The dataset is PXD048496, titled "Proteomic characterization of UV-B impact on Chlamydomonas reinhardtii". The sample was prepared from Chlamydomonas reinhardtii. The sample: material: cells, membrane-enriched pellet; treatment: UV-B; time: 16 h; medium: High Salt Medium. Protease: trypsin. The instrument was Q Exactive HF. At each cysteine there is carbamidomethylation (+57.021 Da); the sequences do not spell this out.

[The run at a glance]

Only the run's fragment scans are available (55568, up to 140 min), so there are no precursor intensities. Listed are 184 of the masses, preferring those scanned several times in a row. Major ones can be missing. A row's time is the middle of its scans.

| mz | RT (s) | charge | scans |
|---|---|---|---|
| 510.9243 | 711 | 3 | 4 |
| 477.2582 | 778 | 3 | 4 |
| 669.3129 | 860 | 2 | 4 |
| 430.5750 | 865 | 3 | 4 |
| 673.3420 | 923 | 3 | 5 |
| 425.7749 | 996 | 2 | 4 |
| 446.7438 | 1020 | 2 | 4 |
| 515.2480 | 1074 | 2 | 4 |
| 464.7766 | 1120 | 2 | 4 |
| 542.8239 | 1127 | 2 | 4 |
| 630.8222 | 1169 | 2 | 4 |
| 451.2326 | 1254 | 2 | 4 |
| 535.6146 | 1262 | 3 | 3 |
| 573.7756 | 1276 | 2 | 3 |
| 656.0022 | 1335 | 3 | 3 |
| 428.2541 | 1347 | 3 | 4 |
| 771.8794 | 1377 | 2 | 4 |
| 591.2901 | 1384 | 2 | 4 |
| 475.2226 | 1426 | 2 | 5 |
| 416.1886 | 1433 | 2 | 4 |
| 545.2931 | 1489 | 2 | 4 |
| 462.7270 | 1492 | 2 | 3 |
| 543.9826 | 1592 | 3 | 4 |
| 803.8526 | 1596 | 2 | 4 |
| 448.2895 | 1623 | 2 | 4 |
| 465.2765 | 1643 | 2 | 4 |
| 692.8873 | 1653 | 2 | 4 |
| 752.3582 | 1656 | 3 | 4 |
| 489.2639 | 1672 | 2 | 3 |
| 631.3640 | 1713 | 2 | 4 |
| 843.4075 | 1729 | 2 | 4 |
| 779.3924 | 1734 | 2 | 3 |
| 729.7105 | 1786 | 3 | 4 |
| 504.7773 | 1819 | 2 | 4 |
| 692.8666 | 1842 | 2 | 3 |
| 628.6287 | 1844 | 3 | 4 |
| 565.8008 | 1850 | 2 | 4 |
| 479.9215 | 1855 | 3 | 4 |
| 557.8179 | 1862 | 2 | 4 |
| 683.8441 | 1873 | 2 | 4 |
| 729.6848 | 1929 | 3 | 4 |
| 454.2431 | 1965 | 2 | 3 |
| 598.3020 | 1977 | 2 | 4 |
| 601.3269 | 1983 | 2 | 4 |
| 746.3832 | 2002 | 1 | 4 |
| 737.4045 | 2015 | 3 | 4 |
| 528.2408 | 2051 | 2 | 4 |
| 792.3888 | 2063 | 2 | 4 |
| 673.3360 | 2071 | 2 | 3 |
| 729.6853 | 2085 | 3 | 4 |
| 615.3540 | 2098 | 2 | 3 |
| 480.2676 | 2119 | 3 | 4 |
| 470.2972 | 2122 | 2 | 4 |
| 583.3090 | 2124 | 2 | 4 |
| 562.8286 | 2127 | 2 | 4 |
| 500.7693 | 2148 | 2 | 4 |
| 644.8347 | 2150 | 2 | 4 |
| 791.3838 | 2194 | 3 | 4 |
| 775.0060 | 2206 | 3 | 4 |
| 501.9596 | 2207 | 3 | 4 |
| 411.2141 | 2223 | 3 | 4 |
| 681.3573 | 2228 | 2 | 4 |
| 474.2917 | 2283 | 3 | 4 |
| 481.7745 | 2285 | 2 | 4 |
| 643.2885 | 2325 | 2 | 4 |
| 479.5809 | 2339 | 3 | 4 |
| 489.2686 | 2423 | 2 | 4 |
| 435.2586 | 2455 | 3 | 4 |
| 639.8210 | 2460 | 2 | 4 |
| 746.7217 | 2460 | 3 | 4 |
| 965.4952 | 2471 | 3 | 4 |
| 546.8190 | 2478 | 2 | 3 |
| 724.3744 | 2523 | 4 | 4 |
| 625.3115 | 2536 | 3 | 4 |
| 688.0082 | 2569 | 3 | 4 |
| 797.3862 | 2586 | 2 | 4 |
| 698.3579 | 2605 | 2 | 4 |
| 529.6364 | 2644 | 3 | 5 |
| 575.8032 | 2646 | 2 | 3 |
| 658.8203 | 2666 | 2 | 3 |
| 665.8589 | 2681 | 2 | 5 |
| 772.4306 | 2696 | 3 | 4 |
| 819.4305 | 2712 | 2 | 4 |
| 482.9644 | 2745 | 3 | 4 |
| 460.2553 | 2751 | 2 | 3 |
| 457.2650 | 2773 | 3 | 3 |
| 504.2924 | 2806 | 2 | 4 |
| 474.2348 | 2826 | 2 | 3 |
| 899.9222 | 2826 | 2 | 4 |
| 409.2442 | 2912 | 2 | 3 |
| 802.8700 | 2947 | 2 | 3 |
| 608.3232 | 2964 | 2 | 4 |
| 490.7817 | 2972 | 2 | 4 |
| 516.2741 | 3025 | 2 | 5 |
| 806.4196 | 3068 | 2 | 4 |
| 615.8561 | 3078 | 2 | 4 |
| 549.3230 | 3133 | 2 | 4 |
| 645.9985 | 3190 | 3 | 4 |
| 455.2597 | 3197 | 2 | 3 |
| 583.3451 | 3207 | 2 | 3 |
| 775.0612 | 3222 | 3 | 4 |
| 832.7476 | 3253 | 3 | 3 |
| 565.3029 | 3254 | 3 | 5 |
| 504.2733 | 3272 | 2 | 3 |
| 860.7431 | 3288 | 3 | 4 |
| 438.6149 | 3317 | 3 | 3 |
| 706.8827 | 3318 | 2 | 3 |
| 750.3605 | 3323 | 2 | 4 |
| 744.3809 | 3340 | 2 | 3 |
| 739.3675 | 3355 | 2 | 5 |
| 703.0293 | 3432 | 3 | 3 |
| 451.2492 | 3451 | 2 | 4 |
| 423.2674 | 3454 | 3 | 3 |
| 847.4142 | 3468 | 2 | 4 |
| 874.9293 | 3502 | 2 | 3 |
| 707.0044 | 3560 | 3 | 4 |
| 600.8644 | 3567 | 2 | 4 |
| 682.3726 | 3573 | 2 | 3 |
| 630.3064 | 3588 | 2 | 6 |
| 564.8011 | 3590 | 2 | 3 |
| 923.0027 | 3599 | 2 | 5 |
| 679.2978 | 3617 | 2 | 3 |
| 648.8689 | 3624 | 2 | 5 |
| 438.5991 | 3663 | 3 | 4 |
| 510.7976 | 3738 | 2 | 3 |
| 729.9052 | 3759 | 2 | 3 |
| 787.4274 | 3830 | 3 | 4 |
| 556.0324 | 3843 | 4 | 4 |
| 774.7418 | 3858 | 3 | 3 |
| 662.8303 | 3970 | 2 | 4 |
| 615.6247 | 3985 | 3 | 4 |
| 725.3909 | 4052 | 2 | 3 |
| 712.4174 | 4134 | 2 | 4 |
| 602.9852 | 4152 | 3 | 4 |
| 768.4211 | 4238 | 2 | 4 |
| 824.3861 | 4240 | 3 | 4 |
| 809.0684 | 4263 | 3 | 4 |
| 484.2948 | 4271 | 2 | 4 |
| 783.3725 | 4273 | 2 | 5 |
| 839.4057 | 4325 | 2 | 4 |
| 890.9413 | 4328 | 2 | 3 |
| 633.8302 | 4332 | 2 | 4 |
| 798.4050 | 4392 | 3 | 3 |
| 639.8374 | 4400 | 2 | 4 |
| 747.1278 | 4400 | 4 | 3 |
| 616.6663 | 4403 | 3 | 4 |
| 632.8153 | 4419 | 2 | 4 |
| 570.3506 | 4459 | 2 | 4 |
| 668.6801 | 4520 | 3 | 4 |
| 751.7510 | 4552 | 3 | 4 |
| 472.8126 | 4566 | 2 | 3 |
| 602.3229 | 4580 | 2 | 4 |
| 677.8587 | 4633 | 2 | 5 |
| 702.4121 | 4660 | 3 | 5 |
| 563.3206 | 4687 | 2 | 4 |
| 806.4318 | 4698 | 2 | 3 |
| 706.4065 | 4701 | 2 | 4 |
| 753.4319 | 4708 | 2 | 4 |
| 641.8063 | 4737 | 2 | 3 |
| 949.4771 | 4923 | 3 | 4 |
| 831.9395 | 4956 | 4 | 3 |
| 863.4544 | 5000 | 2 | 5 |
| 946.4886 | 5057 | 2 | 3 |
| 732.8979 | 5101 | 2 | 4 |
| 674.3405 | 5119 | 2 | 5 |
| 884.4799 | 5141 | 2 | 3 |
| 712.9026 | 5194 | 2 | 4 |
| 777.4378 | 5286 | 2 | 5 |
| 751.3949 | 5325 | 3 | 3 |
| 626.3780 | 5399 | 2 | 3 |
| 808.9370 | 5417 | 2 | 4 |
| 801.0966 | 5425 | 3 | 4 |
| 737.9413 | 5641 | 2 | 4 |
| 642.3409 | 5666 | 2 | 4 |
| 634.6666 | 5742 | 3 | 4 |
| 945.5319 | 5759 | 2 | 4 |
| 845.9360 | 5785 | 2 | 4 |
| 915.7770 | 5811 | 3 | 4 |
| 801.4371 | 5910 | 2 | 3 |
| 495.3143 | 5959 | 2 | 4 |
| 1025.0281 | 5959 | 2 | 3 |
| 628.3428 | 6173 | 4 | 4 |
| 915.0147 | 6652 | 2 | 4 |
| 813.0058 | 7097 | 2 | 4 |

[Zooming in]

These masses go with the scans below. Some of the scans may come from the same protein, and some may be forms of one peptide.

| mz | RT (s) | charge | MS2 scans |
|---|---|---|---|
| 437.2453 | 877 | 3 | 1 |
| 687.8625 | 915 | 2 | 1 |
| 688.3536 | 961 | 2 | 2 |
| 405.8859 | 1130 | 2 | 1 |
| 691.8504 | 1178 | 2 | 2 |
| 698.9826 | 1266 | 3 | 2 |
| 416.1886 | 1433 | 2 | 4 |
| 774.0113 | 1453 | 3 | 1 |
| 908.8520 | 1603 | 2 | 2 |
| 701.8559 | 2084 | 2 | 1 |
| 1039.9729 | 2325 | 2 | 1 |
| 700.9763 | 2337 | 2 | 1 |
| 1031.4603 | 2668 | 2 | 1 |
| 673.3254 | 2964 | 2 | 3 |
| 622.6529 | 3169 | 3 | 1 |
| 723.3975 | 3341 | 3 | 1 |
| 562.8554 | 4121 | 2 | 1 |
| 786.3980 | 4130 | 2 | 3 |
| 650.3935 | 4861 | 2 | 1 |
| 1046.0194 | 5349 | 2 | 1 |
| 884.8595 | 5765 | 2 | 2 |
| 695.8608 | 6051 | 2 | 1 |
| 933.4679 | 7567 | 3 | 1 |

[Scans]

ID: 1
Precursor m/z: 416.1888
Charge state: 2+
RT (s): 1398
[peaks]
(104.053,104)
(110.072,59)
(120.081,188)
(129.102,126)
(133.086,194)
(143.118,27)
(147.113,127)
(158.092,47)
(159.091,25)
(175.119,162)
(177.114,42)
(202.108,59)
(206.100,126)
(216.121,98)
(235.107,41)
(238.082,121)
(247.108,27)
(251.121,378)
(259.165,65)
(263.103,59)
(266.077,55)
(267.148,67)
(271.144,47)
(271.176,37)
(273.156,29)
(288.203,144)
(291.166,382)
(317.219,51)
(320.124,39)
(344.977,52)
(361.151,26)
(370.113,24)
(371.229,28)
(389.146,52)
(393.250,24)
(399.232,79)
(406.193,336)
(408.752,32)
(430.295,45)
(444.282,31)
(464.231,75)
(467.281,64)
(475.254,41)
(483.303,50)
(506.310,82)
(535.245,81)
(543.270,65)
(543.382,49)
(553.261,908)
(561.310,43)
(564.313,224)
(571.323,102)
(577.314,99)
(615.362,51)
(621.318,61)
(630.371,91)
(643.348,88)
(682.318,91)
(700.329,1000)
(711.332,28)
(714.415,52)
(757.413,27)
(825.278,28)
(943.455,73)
Potential peptides:
1. MFFDGSK | 99%
From: Pherophorin domain-containing protein (CHLRE_06g258800v5, A0A2K3DMI5)
Peak identities: imm. M at 104.05, imm. F at 120.08, y1-H2O at 129.10, y1 at 147.11, int FD-CO at 235.11, a2 at 251.12, int FD at 263.10, y3-H2O at 273.16, y3 at 291.17, int FDG at 320.12, y4 at 406.19, y5-H2O at 535.25, y5 at 553.26, y6-H2O at 682.32, y6 at 700.33

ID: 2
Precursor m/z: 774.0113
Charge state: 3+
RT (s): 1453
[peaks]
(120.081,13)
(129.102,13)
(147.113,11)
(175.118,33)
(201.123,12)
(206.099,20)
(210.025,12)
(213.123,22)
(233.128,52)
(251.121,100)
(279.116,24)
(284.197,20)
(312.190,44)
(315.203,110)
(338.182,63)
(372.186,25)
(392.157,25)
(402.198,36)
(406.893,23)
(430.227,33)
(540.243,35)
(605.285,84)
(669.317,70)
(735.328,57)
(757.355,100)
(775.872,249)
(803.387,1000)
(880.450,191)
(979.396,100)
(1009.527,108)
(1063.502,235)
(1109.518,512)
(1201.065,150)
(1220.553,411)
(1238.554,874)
Potential peptides:
1. MFFDGSKDGSGQPYPTSEQNK | 90%
From: Pherophorin domain-containing protein (CHLRE_06g258800v5, A0A2K3DMI5)
Peak identities: imm. F at 120.08, y1-H2O at 129.10, y1 at 147.11, a2 at 251.12, b2 at 279.12, y3-NH3 at 372.19, y7^2+ at 402.20, y5 at 605.29, y7 at 803.39, y9 at 1063.50

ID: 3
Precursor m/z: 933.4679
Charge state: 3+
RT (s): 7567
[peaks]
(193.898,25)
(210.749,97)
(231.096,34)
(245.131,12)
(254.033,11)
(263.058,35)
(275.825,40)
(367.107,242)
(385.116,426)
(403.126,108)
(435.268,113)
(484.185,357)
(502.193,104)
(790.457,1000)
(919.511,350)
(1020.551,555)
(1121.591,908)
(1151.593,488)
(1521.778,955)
Potential peptides:
1. CGTTVSATEISAVADTLTTEGAQVFLR | 60%
From: Pherophorin domain-containing protein (CHLRE_06g258800v5, A0A2K3DMI5), if the peptide is right
Peak identities: int TE at 231.10, y3 at 435.27, y7 at 790.46, y8 at 919.51, y9 at 1020.55, y10 at 1121.59, y14 at 1521.78

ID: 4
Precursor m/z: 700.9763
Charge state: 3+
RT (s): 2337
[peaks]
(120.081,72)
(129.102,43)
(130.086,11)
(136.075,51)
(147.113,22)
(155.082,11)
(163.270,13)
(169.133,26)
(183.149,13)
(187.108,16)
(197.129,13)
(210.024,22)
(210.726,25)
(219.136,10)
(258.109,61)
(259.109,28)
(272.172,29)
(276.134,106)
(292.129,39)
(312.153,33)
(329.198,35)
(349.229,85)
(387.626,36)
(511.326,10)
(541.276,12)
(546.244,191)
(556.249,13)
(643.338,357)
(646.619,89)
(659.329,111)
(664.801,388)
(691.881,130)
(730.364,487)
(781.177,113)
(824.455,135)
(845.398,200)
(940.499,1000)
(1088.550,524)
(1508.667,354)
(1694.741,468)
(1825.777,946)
Potential peptides:
1. FQMSVINGDQNDAINCPR + a sodium ion in place of a proton (+21.982 Da) (site open) | 40%
From: Pherophorin domain-containing protein (CHLRE_06g258800v5, A0A2K3DMI5), if the peptide is right
Peak identities: imm. F at 120.08, int SV at 187.11, b2-NH3 at 259.11, y2 at 272.17, b2 at 276.13, y4 at 546.24, y5 at 659.33, y6 at 730.36, y7 at 845.40, y13 at 1508.67, y15 at 1694.74, y16 at 1825.78

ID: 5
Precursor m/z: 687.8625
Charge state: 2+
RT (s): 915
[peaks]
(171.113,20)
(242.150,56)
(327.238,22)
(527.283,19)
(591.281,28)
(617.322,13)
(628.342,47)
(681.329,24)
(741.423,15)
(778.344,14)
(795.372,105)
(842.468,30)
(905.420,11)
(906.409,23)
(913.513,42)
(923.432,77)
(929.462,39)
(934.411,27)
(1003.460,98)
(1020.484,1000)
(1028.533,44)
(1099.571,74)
Potential peptides:
1. LGAIPQNTNYQR | 99%
From: Pherophorin domain-containing protein (CHLRE_06g258800v5, A0A2K3DMI5)
Peak identities: b2 at 171.11, b3 at 242.15, y5 at 681.33, y6-NH3 at 778.34, y6 at 795.37, y7-H2O at 905.42, y7-NH3 at 906.41, y7 at 923.43, y8-NH3 at 1003.46, y8 at 1020.48
Likely co-fragmented peptide: M(+15.99)QADATLPVEQR, charge 2, m/z 687.84; its peaks: y5 at 628.34, y6 at 741.42, y7 at 842.47, y8 at 913.51, y9 at 1028.53, y10 at 1099.57

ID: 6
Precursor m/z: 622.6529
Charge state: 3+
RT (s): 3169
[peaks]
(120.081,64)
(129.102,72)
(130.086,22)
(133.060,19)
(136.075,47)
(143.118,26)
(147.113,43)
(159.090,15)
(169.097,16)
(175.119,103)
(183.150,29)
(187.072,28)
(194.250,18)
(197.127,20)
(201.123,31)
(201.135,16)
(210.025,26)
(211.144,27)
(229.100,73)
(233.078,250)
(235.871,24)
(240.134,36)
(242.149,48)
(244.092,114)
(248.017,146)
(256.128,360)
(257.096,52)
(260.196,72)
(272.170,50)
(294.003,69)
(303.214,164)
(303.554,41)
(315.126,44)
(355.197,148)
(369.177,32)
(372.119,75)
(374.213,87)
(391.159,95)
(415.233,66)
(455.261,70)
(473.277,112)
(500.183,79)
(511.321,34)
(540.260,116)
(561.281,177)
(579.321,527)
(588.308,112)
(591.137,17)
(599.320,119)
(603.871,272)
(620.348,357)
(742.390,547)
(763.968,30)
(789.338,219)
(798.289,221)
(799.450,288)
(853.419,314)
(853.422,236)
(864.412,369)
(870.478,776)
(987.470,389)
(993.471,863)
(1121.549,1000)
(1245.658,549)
Potential peptides:
1. AGLDAGFIKEEDFVQAR | 99%
From: Uncharacterized protein (CHLRE_07g339050v5, A8ITH3)
Peak identities: imm. F at 120.08, y1 at 175.12, b3 at 242.15, int DAG at 244.09, y3 at 374.21, int DAGF at 391.16, y4 at 473.28, y9^2+ at 561.28, y5 at 620.35, y7 at 864.41, y8 at 993.47, y9 at 1121.55

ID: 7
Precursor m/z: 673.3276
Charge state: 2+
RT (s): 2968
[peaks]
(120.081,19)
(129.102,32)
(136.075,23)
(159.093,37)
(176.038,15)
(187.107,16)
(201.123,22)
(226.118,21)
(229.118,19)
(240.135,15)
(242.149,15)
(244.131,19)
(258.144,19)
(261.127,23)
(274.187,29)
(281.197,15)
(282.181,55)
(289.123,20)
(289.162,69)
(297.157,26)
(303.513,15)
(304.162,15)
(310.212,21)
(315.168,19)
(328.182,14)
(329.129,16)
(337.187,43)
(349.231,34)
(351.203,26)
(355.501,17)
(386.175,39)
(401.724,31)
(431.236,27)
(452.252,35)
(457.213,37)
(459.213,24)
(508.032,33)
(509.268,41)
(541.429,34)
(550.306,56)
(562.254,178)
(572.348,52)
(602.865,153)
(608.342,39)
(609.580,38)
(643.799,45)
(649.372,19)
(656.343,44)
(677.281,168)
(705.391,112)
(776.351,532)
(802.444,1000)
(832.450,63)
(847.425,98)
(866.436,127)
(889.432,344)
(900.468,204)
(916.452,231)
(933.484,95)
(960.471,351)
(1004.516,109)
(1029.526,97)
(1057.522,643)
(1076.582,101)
Potential peptides:
1. (+27.99)-M(+15.99)LPAIVDASDNR | 90%
From: F-ATPase protein 6 (ATP6, Q8H2C1)
Peak identities: b1 at 176.04, a2 at 261.13, int LPA at 282.18, b2 at 289.12, y2 at 289.16, b3 at 386.18, b4 at 457.21, y5 at 562.25, y6 at 677.28, y7 at 776.35, y8 at 889.43, y9 at 960.47, y10 at 1057.52

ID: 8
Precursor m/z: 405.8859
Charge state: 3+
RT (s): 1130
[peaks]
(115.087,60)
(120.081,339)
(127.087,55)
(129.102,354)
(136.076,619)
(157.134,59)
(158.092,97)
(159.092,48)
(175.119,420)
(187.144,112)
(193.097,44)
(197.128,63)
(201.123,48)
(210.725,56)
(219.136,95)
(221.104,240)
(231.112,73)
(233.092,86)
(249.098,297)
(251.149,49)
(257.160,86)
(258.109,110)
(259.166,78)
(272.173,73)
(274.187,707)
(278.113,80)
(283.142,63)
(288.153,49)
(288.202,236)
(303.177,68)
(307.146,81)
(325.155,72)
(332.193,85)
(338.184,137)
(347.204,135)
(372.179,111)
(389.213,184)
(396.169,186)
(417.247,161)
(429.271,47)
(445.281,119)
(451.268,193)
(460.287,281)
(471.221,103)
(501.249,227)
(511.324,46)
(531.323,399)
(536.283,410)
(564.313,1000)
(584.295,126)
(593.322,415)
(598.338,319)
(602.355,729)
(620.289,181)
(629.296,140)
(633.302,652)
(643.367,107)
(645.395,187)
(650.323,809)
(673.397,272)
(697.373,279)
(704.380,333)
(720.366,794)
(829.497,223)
Potential peptides:
1. AAAGEAAAAALTAR via the M+1 peak | 90%
From: Fe/B12 periplasmic-binding domain-containing protein (CHLRE_06g278168v5, A0A2K3DP07)
Peak identities: a2 at 115.09, y1-NH3 at 158.09, y1 at 175.12, y5-H2O^2+ at 257.16, y3 at 347.20, y4 at 460.29, b6 at 471.22, y5 at 531.32, y6 at 602.36, y7 at 673.40

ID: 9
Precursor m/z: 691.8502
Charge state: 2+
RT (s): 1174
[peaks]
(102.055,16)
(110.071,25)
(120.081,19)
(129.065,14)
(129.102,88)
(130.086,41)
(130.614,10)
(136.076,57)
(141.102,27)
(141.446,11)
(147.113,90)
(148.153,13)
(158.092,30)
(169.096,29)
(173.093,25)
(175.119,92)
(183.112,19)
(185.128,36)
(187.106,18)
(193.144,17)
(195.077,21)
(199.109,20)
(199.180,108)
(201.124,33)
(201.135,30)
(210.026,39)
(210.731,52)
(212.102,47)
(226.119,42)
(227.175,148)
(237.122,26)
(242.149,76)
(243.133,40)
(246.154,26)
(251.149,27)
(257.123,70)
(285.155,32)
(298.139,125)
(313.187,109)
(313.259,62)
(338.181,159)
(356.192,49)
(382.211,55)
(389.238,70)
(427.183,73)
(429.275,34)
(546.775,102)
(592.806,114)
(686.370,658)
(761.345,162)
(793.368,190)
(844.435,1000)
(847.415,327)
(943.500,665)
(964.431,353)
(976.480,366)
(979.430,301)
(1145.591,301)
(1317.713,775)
Potential peptides: no confident match

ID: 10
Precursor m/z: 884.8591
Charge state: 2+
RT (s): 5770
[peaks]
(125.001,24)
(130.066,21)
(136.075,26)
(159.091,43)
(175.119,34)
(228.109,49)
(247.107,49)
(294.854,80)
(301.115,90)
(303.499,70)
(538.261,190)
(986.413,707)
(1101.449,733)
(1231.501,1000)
Potential peptides:
1. YTSWMNAMMDSFER | 90%
From: Pherophorin domain-containing protein (CHLRE_06g258800v5, A0A2K3DMI5)
Peak identities: imm. Y at 136.08, imm. W at 159.09, y1 at 175.12, b2-H2O at 247.11, y4 at 538.26, y8 at 986.41, y10 at 1231.50

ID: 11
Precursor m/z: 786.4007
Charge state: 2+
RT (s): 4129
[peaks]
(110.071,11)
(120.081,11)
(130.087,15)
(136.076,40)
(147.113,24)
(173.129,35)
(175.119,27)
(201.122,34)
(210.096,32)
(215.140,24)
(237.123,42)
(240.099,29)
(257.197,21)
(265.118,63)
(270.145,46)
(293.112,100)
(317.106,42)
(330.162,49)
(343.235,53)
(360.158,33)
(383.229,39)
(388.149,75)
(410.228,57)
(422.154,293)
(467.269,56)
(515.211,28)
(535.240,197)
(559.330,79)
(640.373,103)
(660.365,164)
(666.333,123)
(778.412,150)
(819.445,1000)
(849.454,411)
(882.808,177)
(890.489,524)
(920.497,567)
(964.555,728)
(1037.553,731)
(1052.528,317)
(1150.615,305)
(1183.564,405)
Potential peptides:
1. (+27.99)-TYEIFAPFKGTGGR | 35%
From: Pherophorin domain-containing protein (CHLRE_06g258800v5, A0A2K3DMI5), if the peptide is right
Peak identities: imm. F at 120.08, imm. Y at 136.08, y1 at 175.12, a2 at 265.12, b2 at 293.11, y8^2+ at 410.23, b3 at 422.15, b4 at 535.24, y8 at 819.45, y9 at 890.49, y10 at 1037.55, y11 at 1150.62

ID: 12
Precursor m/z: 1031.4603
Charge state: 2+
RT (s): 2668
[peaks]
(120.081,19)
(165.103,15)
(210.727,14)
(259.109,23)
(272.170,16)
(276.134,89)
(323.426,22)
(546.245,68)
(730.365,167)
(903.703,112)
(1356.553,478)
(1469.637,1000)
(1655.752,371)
Potential peptides:
1. FQMSVIN(-17.03)GDQNDAINCPR | 15%
2. FQMSVINGDQN(-17.03)DAINCPR | 15%
3. FQMSVINGDQ(-17.03)NDAINCPR | 10%
From: Pherophorin domain-containing protein (CHLRE_06g258800v5, A0A2K3DMI5), if the peptide is right
Peak identities for the leading candidate: imm. F at 120.08, b2-NH3 at 259.11, y2 at 272.17, b2 at 276.13, y4 at 546.25, y6 at 730.37, y12 at 1356.55, y13 at 1469.64, y15 at 1655.75

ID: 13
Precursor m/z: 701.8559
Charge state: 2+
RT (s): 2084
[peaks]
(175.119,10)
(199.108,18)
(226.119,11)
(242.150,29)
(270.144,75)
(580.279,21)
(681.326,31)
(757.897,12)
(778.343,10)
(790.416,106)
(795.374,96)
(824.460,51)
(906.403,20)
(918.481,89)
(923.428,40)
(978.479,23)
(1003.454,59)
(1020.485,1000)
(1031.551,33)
Compared with scan 5, the neutral mass is about 27.99 Da heavier. The peaks in common include that scan's y5, y6, y7 and y8. Moved by the same mass: that scan's b3 to 270.14.
Potential peptides:
1. (+27.99)-LGAIPQNTNYQR | 85%
From: Pherophorin domain-containing protein (CHLRE_06g258800v5, A0A2K3DMI5)
Peak identities: y1 at 175.12, b2 at 199.11, int PQ at 226.12, a3 at 242.15, b3 at 270.14, y4 at 580.28, y5 at 681.33, y6-NH3 at 778.34, y6 at 795.37, y7-NH3 at 906.40, y7 at 923.43, y8-NH3 at 1003.45, y8 at 1020.49

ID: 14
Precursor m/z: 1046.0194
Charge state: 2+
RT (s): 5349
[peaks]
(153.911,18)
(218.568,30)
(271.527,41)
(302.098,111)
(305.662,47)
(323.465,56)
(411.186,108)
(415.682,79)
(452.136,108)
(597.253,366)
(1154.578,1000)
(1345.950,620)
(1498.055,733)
Potential peptides:
1. (-17.03)-QALDEGLLNPEDYDFIKK | 60%
From: Uncharacterized protein (CHLRE_07g339050v5, A8ITH3), if the peptide is right
Peak identities: int DEG at 302.10, b4 at 411.19, b6 at 597.25, y9 at 1154.58

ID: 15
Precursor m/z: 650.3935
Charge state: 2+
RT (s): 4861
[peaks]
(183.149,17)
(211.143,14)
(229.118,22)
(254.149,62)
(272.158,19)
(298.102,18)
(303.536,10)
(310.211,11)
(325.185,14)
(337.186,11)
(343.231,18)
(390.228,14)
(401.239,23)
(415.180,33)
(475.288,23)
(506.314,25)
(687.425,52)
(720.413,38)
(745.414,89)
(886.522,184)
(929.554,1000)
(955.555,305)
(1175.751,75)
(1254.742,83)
Potential peptides:
1. ASLVPLNVFIAR | 90%
From: Sulfate permease 1, chloroplastic (SULP1, Q8RVC7)
Peak identities: int PL-CO at 183.15, int PL at 211.14, b3-H2O at 254.15, b3 at 272.16, int LVP at 310.21, int PLN at 325.19, y4 at 506.31, y8 at 929.55

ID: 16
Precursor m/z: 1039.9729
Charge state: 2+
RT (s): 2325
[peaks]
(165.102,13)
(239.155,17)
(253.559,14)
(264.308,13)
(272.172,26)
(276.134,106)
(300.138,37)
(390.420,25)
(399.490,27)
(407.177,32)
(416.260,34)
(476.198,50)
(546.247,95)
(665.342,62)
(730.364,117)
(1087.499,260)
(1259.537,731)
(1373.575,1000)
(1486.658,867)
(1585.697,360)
Potential peptides:
1. FQMSVINGDQNDAINCPR | 99%
From: Pherophorin domain-containing protein (CHLRE_06g258800v5, A0A2K3DMI5)
Peak identities: y2 at 272.17, b2 at 276.13, b3 at 407.18, b4-H2O at 476.20, y4 at 546.25, y6 at 730.36, y9 at 1087.50, y11 at 1259.54, y12 at 1373.58, y13 at 1486.66

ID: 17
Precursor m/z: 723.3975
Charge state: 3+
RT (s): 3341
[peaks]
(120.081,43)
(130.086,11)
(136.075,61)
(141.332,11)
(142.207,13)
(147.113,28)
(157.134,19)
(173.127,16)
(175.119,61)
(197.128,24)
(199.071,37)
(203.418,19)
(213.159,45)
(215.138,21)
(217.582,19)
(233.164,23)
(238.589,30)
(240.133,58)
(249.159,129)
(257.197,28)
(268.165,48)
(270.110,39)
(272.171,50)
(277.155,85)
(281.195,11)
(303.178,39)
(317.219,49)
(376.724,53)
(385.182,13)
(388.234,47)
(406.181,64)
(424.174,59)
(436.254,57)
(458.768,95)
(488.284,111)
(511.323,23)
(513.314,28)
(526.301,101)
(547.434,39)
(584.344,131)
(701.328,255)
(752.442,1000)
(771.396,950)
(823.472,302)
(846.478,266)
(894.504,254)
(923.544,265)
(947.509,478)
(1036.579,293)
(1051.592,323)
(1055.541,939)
Potential peptides:
1. DTAPAAPVPVAAAAAAAPAAAAVPR | 90%
From: Uncharacterized protein (CHLRE_07g339050v5, A8ITH3)
Peak identities: y1 at 175.12, b2-H2O at 199.07, int APA at 240.13, int APV at 268.17, b3-H2O at 270.11, y2 at 272.17, y8^2+ at 376.72, int PAAPV at 436.25, y5 at 513.31, y6 at 584.34, y8 at 752.44, y9 at 823.47, y10 at 894.50, y12 at 1036.58

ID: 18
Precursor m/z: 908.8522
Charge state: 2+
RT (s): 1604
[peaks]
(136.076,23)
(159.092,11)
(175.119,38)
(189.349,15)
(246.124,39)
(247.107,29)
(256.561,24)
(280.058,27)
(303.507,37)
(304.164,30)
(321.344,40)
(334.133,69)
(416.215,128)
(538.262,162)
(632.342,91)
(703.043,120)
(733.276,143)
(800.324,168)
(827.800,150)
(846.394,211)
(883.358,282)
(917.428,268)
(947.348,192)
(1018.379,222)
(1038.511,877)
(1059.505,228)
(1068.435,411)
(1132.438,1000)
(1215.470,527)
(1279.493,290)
Potential peptides:
1. YTSWM(+15.99)NAMM(+31.99)DSFER | 50%
2. YTSWM(+15.99)NAM(+31.99)MDSFER | 40%
From: Pherophorin domain-containing protein (CHLRE_06g258800v5, A0A2K3DMI5)
Peak identities for the leading candidate: imm. Y at 136.08, imm. W at 159.09, y1 at 175.12, b2-H2O at 247.11, y2 at 304.16, b3-H2O at 334.13, y4 at 538.26, y11^2+ at 733.28, y7 at 947.35, y8 at 1018.38, y9 at 1132.44, y10-CH4SO at 1215.47, y10 at 1279.49

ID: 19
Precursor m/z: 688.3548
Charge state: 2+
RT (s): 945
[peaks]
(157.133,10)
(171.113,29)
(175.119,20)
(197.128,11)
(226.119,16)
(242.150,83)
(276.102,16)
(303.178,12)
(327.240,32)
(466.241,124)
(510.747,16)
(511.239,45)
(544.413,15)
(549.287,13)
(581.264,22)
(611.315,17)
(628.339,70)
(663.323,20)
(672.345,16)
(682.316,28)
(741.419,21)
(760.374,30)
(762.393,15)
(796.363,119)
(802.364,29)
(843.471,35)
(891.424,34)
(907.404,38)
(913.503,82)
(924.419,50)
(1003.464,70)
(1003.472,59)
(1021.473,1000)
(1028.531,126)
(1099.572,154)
Compared with scan 5, the neutral mass is about 0.98 Da heavier. The peaks in common include that scan's b2 and b3. Shifted by that mass: that scan's y5 to 682.32, y6 to 796.36, y7 to 924.42, y8 to 1021.47.
Potential peptides:
1. LGAIPQNTN(+0.98)YQR | 99%
From: Pherophorin domain-containing protein (CHLRE_06g258800v5, A0A2K3DMI5)
Peak identities: b2 at 171.11, y1 at 175.12, int PQ at 226.12, b3 at 242.15, y2 at 303.18, y3 at 466.24, y8^2+ at 511.24, y4 at 581.26, y5 at 682.32, y6 at 796.36, y7 at 924.42, y8-H2O at 1003.46, y8 at 1021.47

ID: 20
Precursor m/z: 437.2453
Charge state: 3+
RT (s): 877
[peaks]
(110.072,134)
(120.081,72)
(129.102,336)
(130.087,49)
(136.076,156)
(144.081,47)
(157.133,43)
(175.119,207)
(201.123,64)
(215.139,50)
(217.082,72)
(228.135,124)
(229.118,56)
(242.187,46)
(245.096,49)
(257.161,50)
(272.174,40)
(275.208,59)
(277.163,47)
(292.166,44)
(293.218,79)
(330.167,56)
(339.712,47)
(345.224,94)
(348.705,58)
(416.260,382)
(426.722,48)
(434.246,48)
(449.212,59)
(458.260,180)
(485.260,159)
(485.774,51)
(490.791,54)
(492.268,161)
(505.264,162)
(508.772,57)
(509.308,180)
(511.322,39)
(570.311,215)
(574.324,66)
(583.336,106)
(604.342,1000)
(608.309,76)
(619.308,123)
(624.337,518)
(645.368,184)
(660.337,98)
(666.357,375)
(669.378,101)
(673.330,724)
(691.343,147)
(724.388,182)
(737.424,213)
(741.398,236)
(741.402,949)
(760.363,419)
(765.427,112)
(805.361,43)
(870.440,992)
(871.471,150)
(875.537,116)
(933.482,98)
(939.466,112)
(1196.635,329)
Potential peptides:
1. LGGLVEHGATISR | 99%
From: glutamine--fructose-6-phosphate transaminase (isomerizing) (CHLRE_08g375500v5, A0A2K3DHP2)
Peak identities: imm. H at 110.07, y1 at 175.12, b3 at 228.14, y8-H2O^2+ at 426.72, y9^2+ at 485.26, y11^2+ at 570.31, y6 at 604.34, y7 at 741.40, y8 at 870.44, y12 at 1196.64
Likely co-fragmented peptide: LKSEILDAYKK, charge 3, m/z 436.59; its peaks: b2 at 242.19, y2 at 275.21, b4 at 458.26, y4 at 509.31, y5 at 624.34, y6 at 737.42

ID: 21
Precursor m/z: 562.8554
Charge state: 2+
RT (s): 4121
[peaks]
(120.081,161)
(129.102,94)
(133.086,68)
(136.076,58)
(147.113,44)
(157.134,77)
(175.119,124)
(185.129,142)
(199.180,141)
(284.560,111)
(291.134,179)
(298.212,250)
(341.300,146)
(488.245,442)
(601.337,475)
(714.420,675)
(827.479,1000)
Potential peptides:
1. ALLLLLPSER | 99%
From: ATP-dependent RNA helicase (CHLRE_03g156150v5, A0A2K3DW12)
Peak identities: a2 at 157.13, y1 at 175.12, b2 at 185.13, b3 at 298.21, y4 at 488.25, y5 at 601.34, y6 at 714.42

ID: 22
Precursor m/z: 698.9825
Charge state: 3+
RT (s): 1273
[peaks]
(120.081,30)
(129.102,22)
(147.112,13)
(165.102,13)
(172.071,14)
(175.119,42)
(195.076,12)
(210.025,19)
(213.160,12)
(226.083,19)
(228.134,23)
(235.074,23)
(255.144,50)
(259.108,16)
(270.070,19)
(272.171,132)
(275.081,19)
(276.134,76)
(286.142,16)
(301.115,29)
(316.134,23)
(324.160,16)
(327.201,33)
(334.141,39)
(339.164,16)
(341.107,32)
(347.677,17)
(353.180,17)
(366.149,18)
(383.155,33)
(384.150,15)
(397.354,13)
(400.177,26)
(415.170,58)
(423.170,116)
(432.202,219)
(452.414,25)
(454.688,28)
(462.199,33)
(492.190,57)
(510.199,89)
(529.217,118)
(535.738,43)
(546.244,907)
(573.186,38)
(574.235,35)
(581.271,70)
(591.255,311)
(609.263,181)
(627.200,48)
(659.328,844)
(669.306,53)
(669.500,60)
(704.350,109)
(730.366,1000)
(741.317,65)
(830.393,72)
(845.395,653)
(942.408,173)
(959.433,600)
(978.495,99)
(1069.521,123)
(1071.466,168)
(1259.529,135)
Compared with scan 16, the neutral mass is about 15.99 Da heavier. Shared peaks include scan 16's b2, y2, y4, y6 and y11. Moved by the same mass: scan 16's b3 to 423.17.
Potential peptides:
1. FQM(+15.99)SVINGDQNDAINCPR | 99%
From: Pherophorin domain-containing protein (CHLRE_06g258800v5, A0A2K3DMI5)
Peak identities: imm. F at 120.08, int NG at 172.07, y1 at 175.12, int VI at 213.16, int IN at 228.13, int M(+15.99)S at 235.07, y2-NH3 at 255.14, b2-NH3 at 259.11, y2 at 272.17, int NC at 275.08, b2 at 276.13, int GDQ at 301.12, int M(+15.99)SV-H2O at 316.13, int VIN at 327.20, int M(+15.99)SV at 334.14, y3-NH3 at 415.17, b3 at 423.17, y3 at 432.20, int QM(+15.99)SV at 462.20, b4-H2O at 492.19, b4 at 510.20, y4-NH3 at 529.22, y9-NH3^2+ at 535.74, y4 at 546.24, a5 at 581.27, b5-H2O at 591.26, b5 at 609.26, y5 at 659.33, b6-H2O at 704.35, y6 at 730.37, y7 at 845.40, y8-NH3 at 942.41, y8 at 959.43, y11 at 1259.53

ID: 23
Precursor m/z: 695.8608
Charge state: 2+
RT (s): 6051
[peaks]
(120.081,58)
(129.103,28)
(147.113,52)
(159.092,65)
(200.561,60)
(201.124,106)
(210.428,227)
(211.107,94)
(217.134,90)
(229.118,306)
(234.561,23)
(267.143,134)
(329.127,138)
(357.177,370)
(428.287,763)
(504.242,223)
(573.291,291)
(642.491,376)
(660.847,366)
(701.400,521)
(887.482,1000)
Potential peptides:
1. (+27.99)-TVQFWLCPALK | 90%
From: Pherophorin domain-containing protein (CHLRE_06g258800v5, A0A2K3DMI5)
Peak identities: imm. F at 120.08, y1-H2O at 129.10, y1 at 147.11, imm. W at 159.09, a2 at 201.12, b2-H2O at 211.11, b2 at 229.12, int CPA at 329.13, b3 at 357.18, y4 at 428.29, b4 at 504.24, y9-NH3^2+ at 573.29, y6 at 701.40, y7 at 887.48

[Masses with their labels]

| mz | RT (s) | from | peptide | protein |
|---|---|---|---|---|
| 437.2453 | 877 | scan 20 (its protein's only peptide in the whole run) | LGGLVEHGATISR | glutamine--fructose-6-phosphate transaminase (isomerizing) (A0A2K3DHP2) (rests on one peptide) |
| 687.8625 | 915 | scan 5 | LGAIPQNTNYQR | Pherophorin domain-containing protein (A0A2K3DMI5) |
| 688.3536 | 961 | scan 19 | LGAIPQNTN(+0.98)YQR | Pherophorin domain-containing protein (A0A2K3DMI5) |
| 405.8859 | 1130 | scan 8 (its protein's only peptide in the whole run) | AAAGEAAAAALTAR via the M+1 peak | Fe/B12 periplasmic-binding domain-containing protein (A0A2K3DP07) (rests on one peptide) |
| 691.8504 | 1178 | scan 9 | no label | - |
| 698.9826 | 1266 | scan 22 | FQM(+15.99)SVINGDQNDAINCPR | Pherophorin domain-containing protein (A0A2K3DMI5) |
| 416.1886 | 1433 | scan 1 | MFFDGSK | Pherophorin domain-containing protein (A0A2K3DMI5) |
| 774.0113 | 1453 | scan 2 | MFFDGSKDGSGQPYPTSEQNK | Pherophorin domain-containing protein (A0A2K3DMI5) |
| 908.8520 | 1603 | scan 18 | YTSWM(+15.99)NAMM(+31.99)DSFER (site uncertain) | Pherophorin domain-containing protein (A0A2K3DMI5) |
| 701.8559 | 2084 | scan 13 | (+27.99)-LGAIPQNTNYQR | Pherophorin domain-containing protein (A0A2K3DMI5) |
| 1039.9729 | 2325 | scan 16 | FQMSVINGDQNDAINCPR | Pherophorin domain-containing protein (A0A2K3DMI5) |
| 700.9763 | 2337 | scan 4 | FQMSVINGDQNDAINCPR, carrying a sodium ion in place of a proton (+21.982 Da) at an undetermined site (only a guess) | Pherophorin domain-containing protein (A0A2K3DMI5), if the peptide is right |
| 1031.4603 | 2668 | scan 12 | FQMSVIN(-17.03)GDQNDAINCPR (only a guess) | Pherophorin domain-containing protein (A0A2K3DMI5), if the peptide is right |
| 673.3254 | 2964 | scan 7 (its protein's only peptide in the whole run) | (+27.99)-M(+15.99)LPAIVDASDNR | ATP6 (rests on one peptide) |
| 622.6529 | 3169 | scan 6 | AGLDAGFIKEEDFVQAR | Uncharacterized protein (A8ITH3) |
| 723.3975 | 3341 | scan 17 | DTAPAAPVPVAAAAAAAPAAAAVPR | Uncharacterized protein (A8ITH3) |
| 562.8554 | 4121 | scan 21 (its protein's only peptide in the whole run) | ALLLLLPSER | ATP-dependent RNA helicase (A0A2K3DW12) (rests on one peptide) |
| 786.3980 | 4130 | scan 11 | (+27.99)-TYEIFAPFKGTGGR (only a guess) | Pherophorin domain-containing protein (A0A2K3DMI5), if the peptide is right |
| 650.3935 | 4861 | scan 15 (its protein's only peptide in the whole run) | ASLVPLNVFIAR | SULP1 (rests on one peptide) |
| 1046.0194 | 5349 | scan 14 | (-17.03)-QALDEGLLNPEDYDFIKK (uncertain) | Uncharacterized protein (A8ITH3), if the peptide is right |
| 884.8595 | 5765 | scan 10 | YTSWMNAMMDSFER | Pherophorin domain-containing protein (A0A2K3DMI5) |
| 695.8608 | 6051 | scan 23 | (+27.99)-TVQFWLCPALK | Pherophorin domain-containing protein (A0A2K3DMI5) |
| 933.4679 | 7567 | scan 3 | CGTTVSATEISAVADTLTTEGAQVFLR (uncertain) | Pherophorin domain-containing protein (A0A2K3DMI5), if the peptide is right |

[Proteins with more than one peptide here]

- Scans 1, 2, 5, 10, 13, 16, 18, 19, 22 and 23: 6 peptides of Pherophorin domain-containing protein (CHLRE_06g258800v5, A0A2K3DMI5). These scans cover residues 445-465, 578-589, 856-887 and 1125-1135 of its 1259 residues. Scans 3, 4, 11 and 12 may belong here too.
- Scans 6 and 17: 2 peptides of Uncharacterized protein (CHLRE_07g339050v5, A8ITH3). These scans cover residues 39-55 and 111-135 of its 312 residues. Scan 14 may belong here too.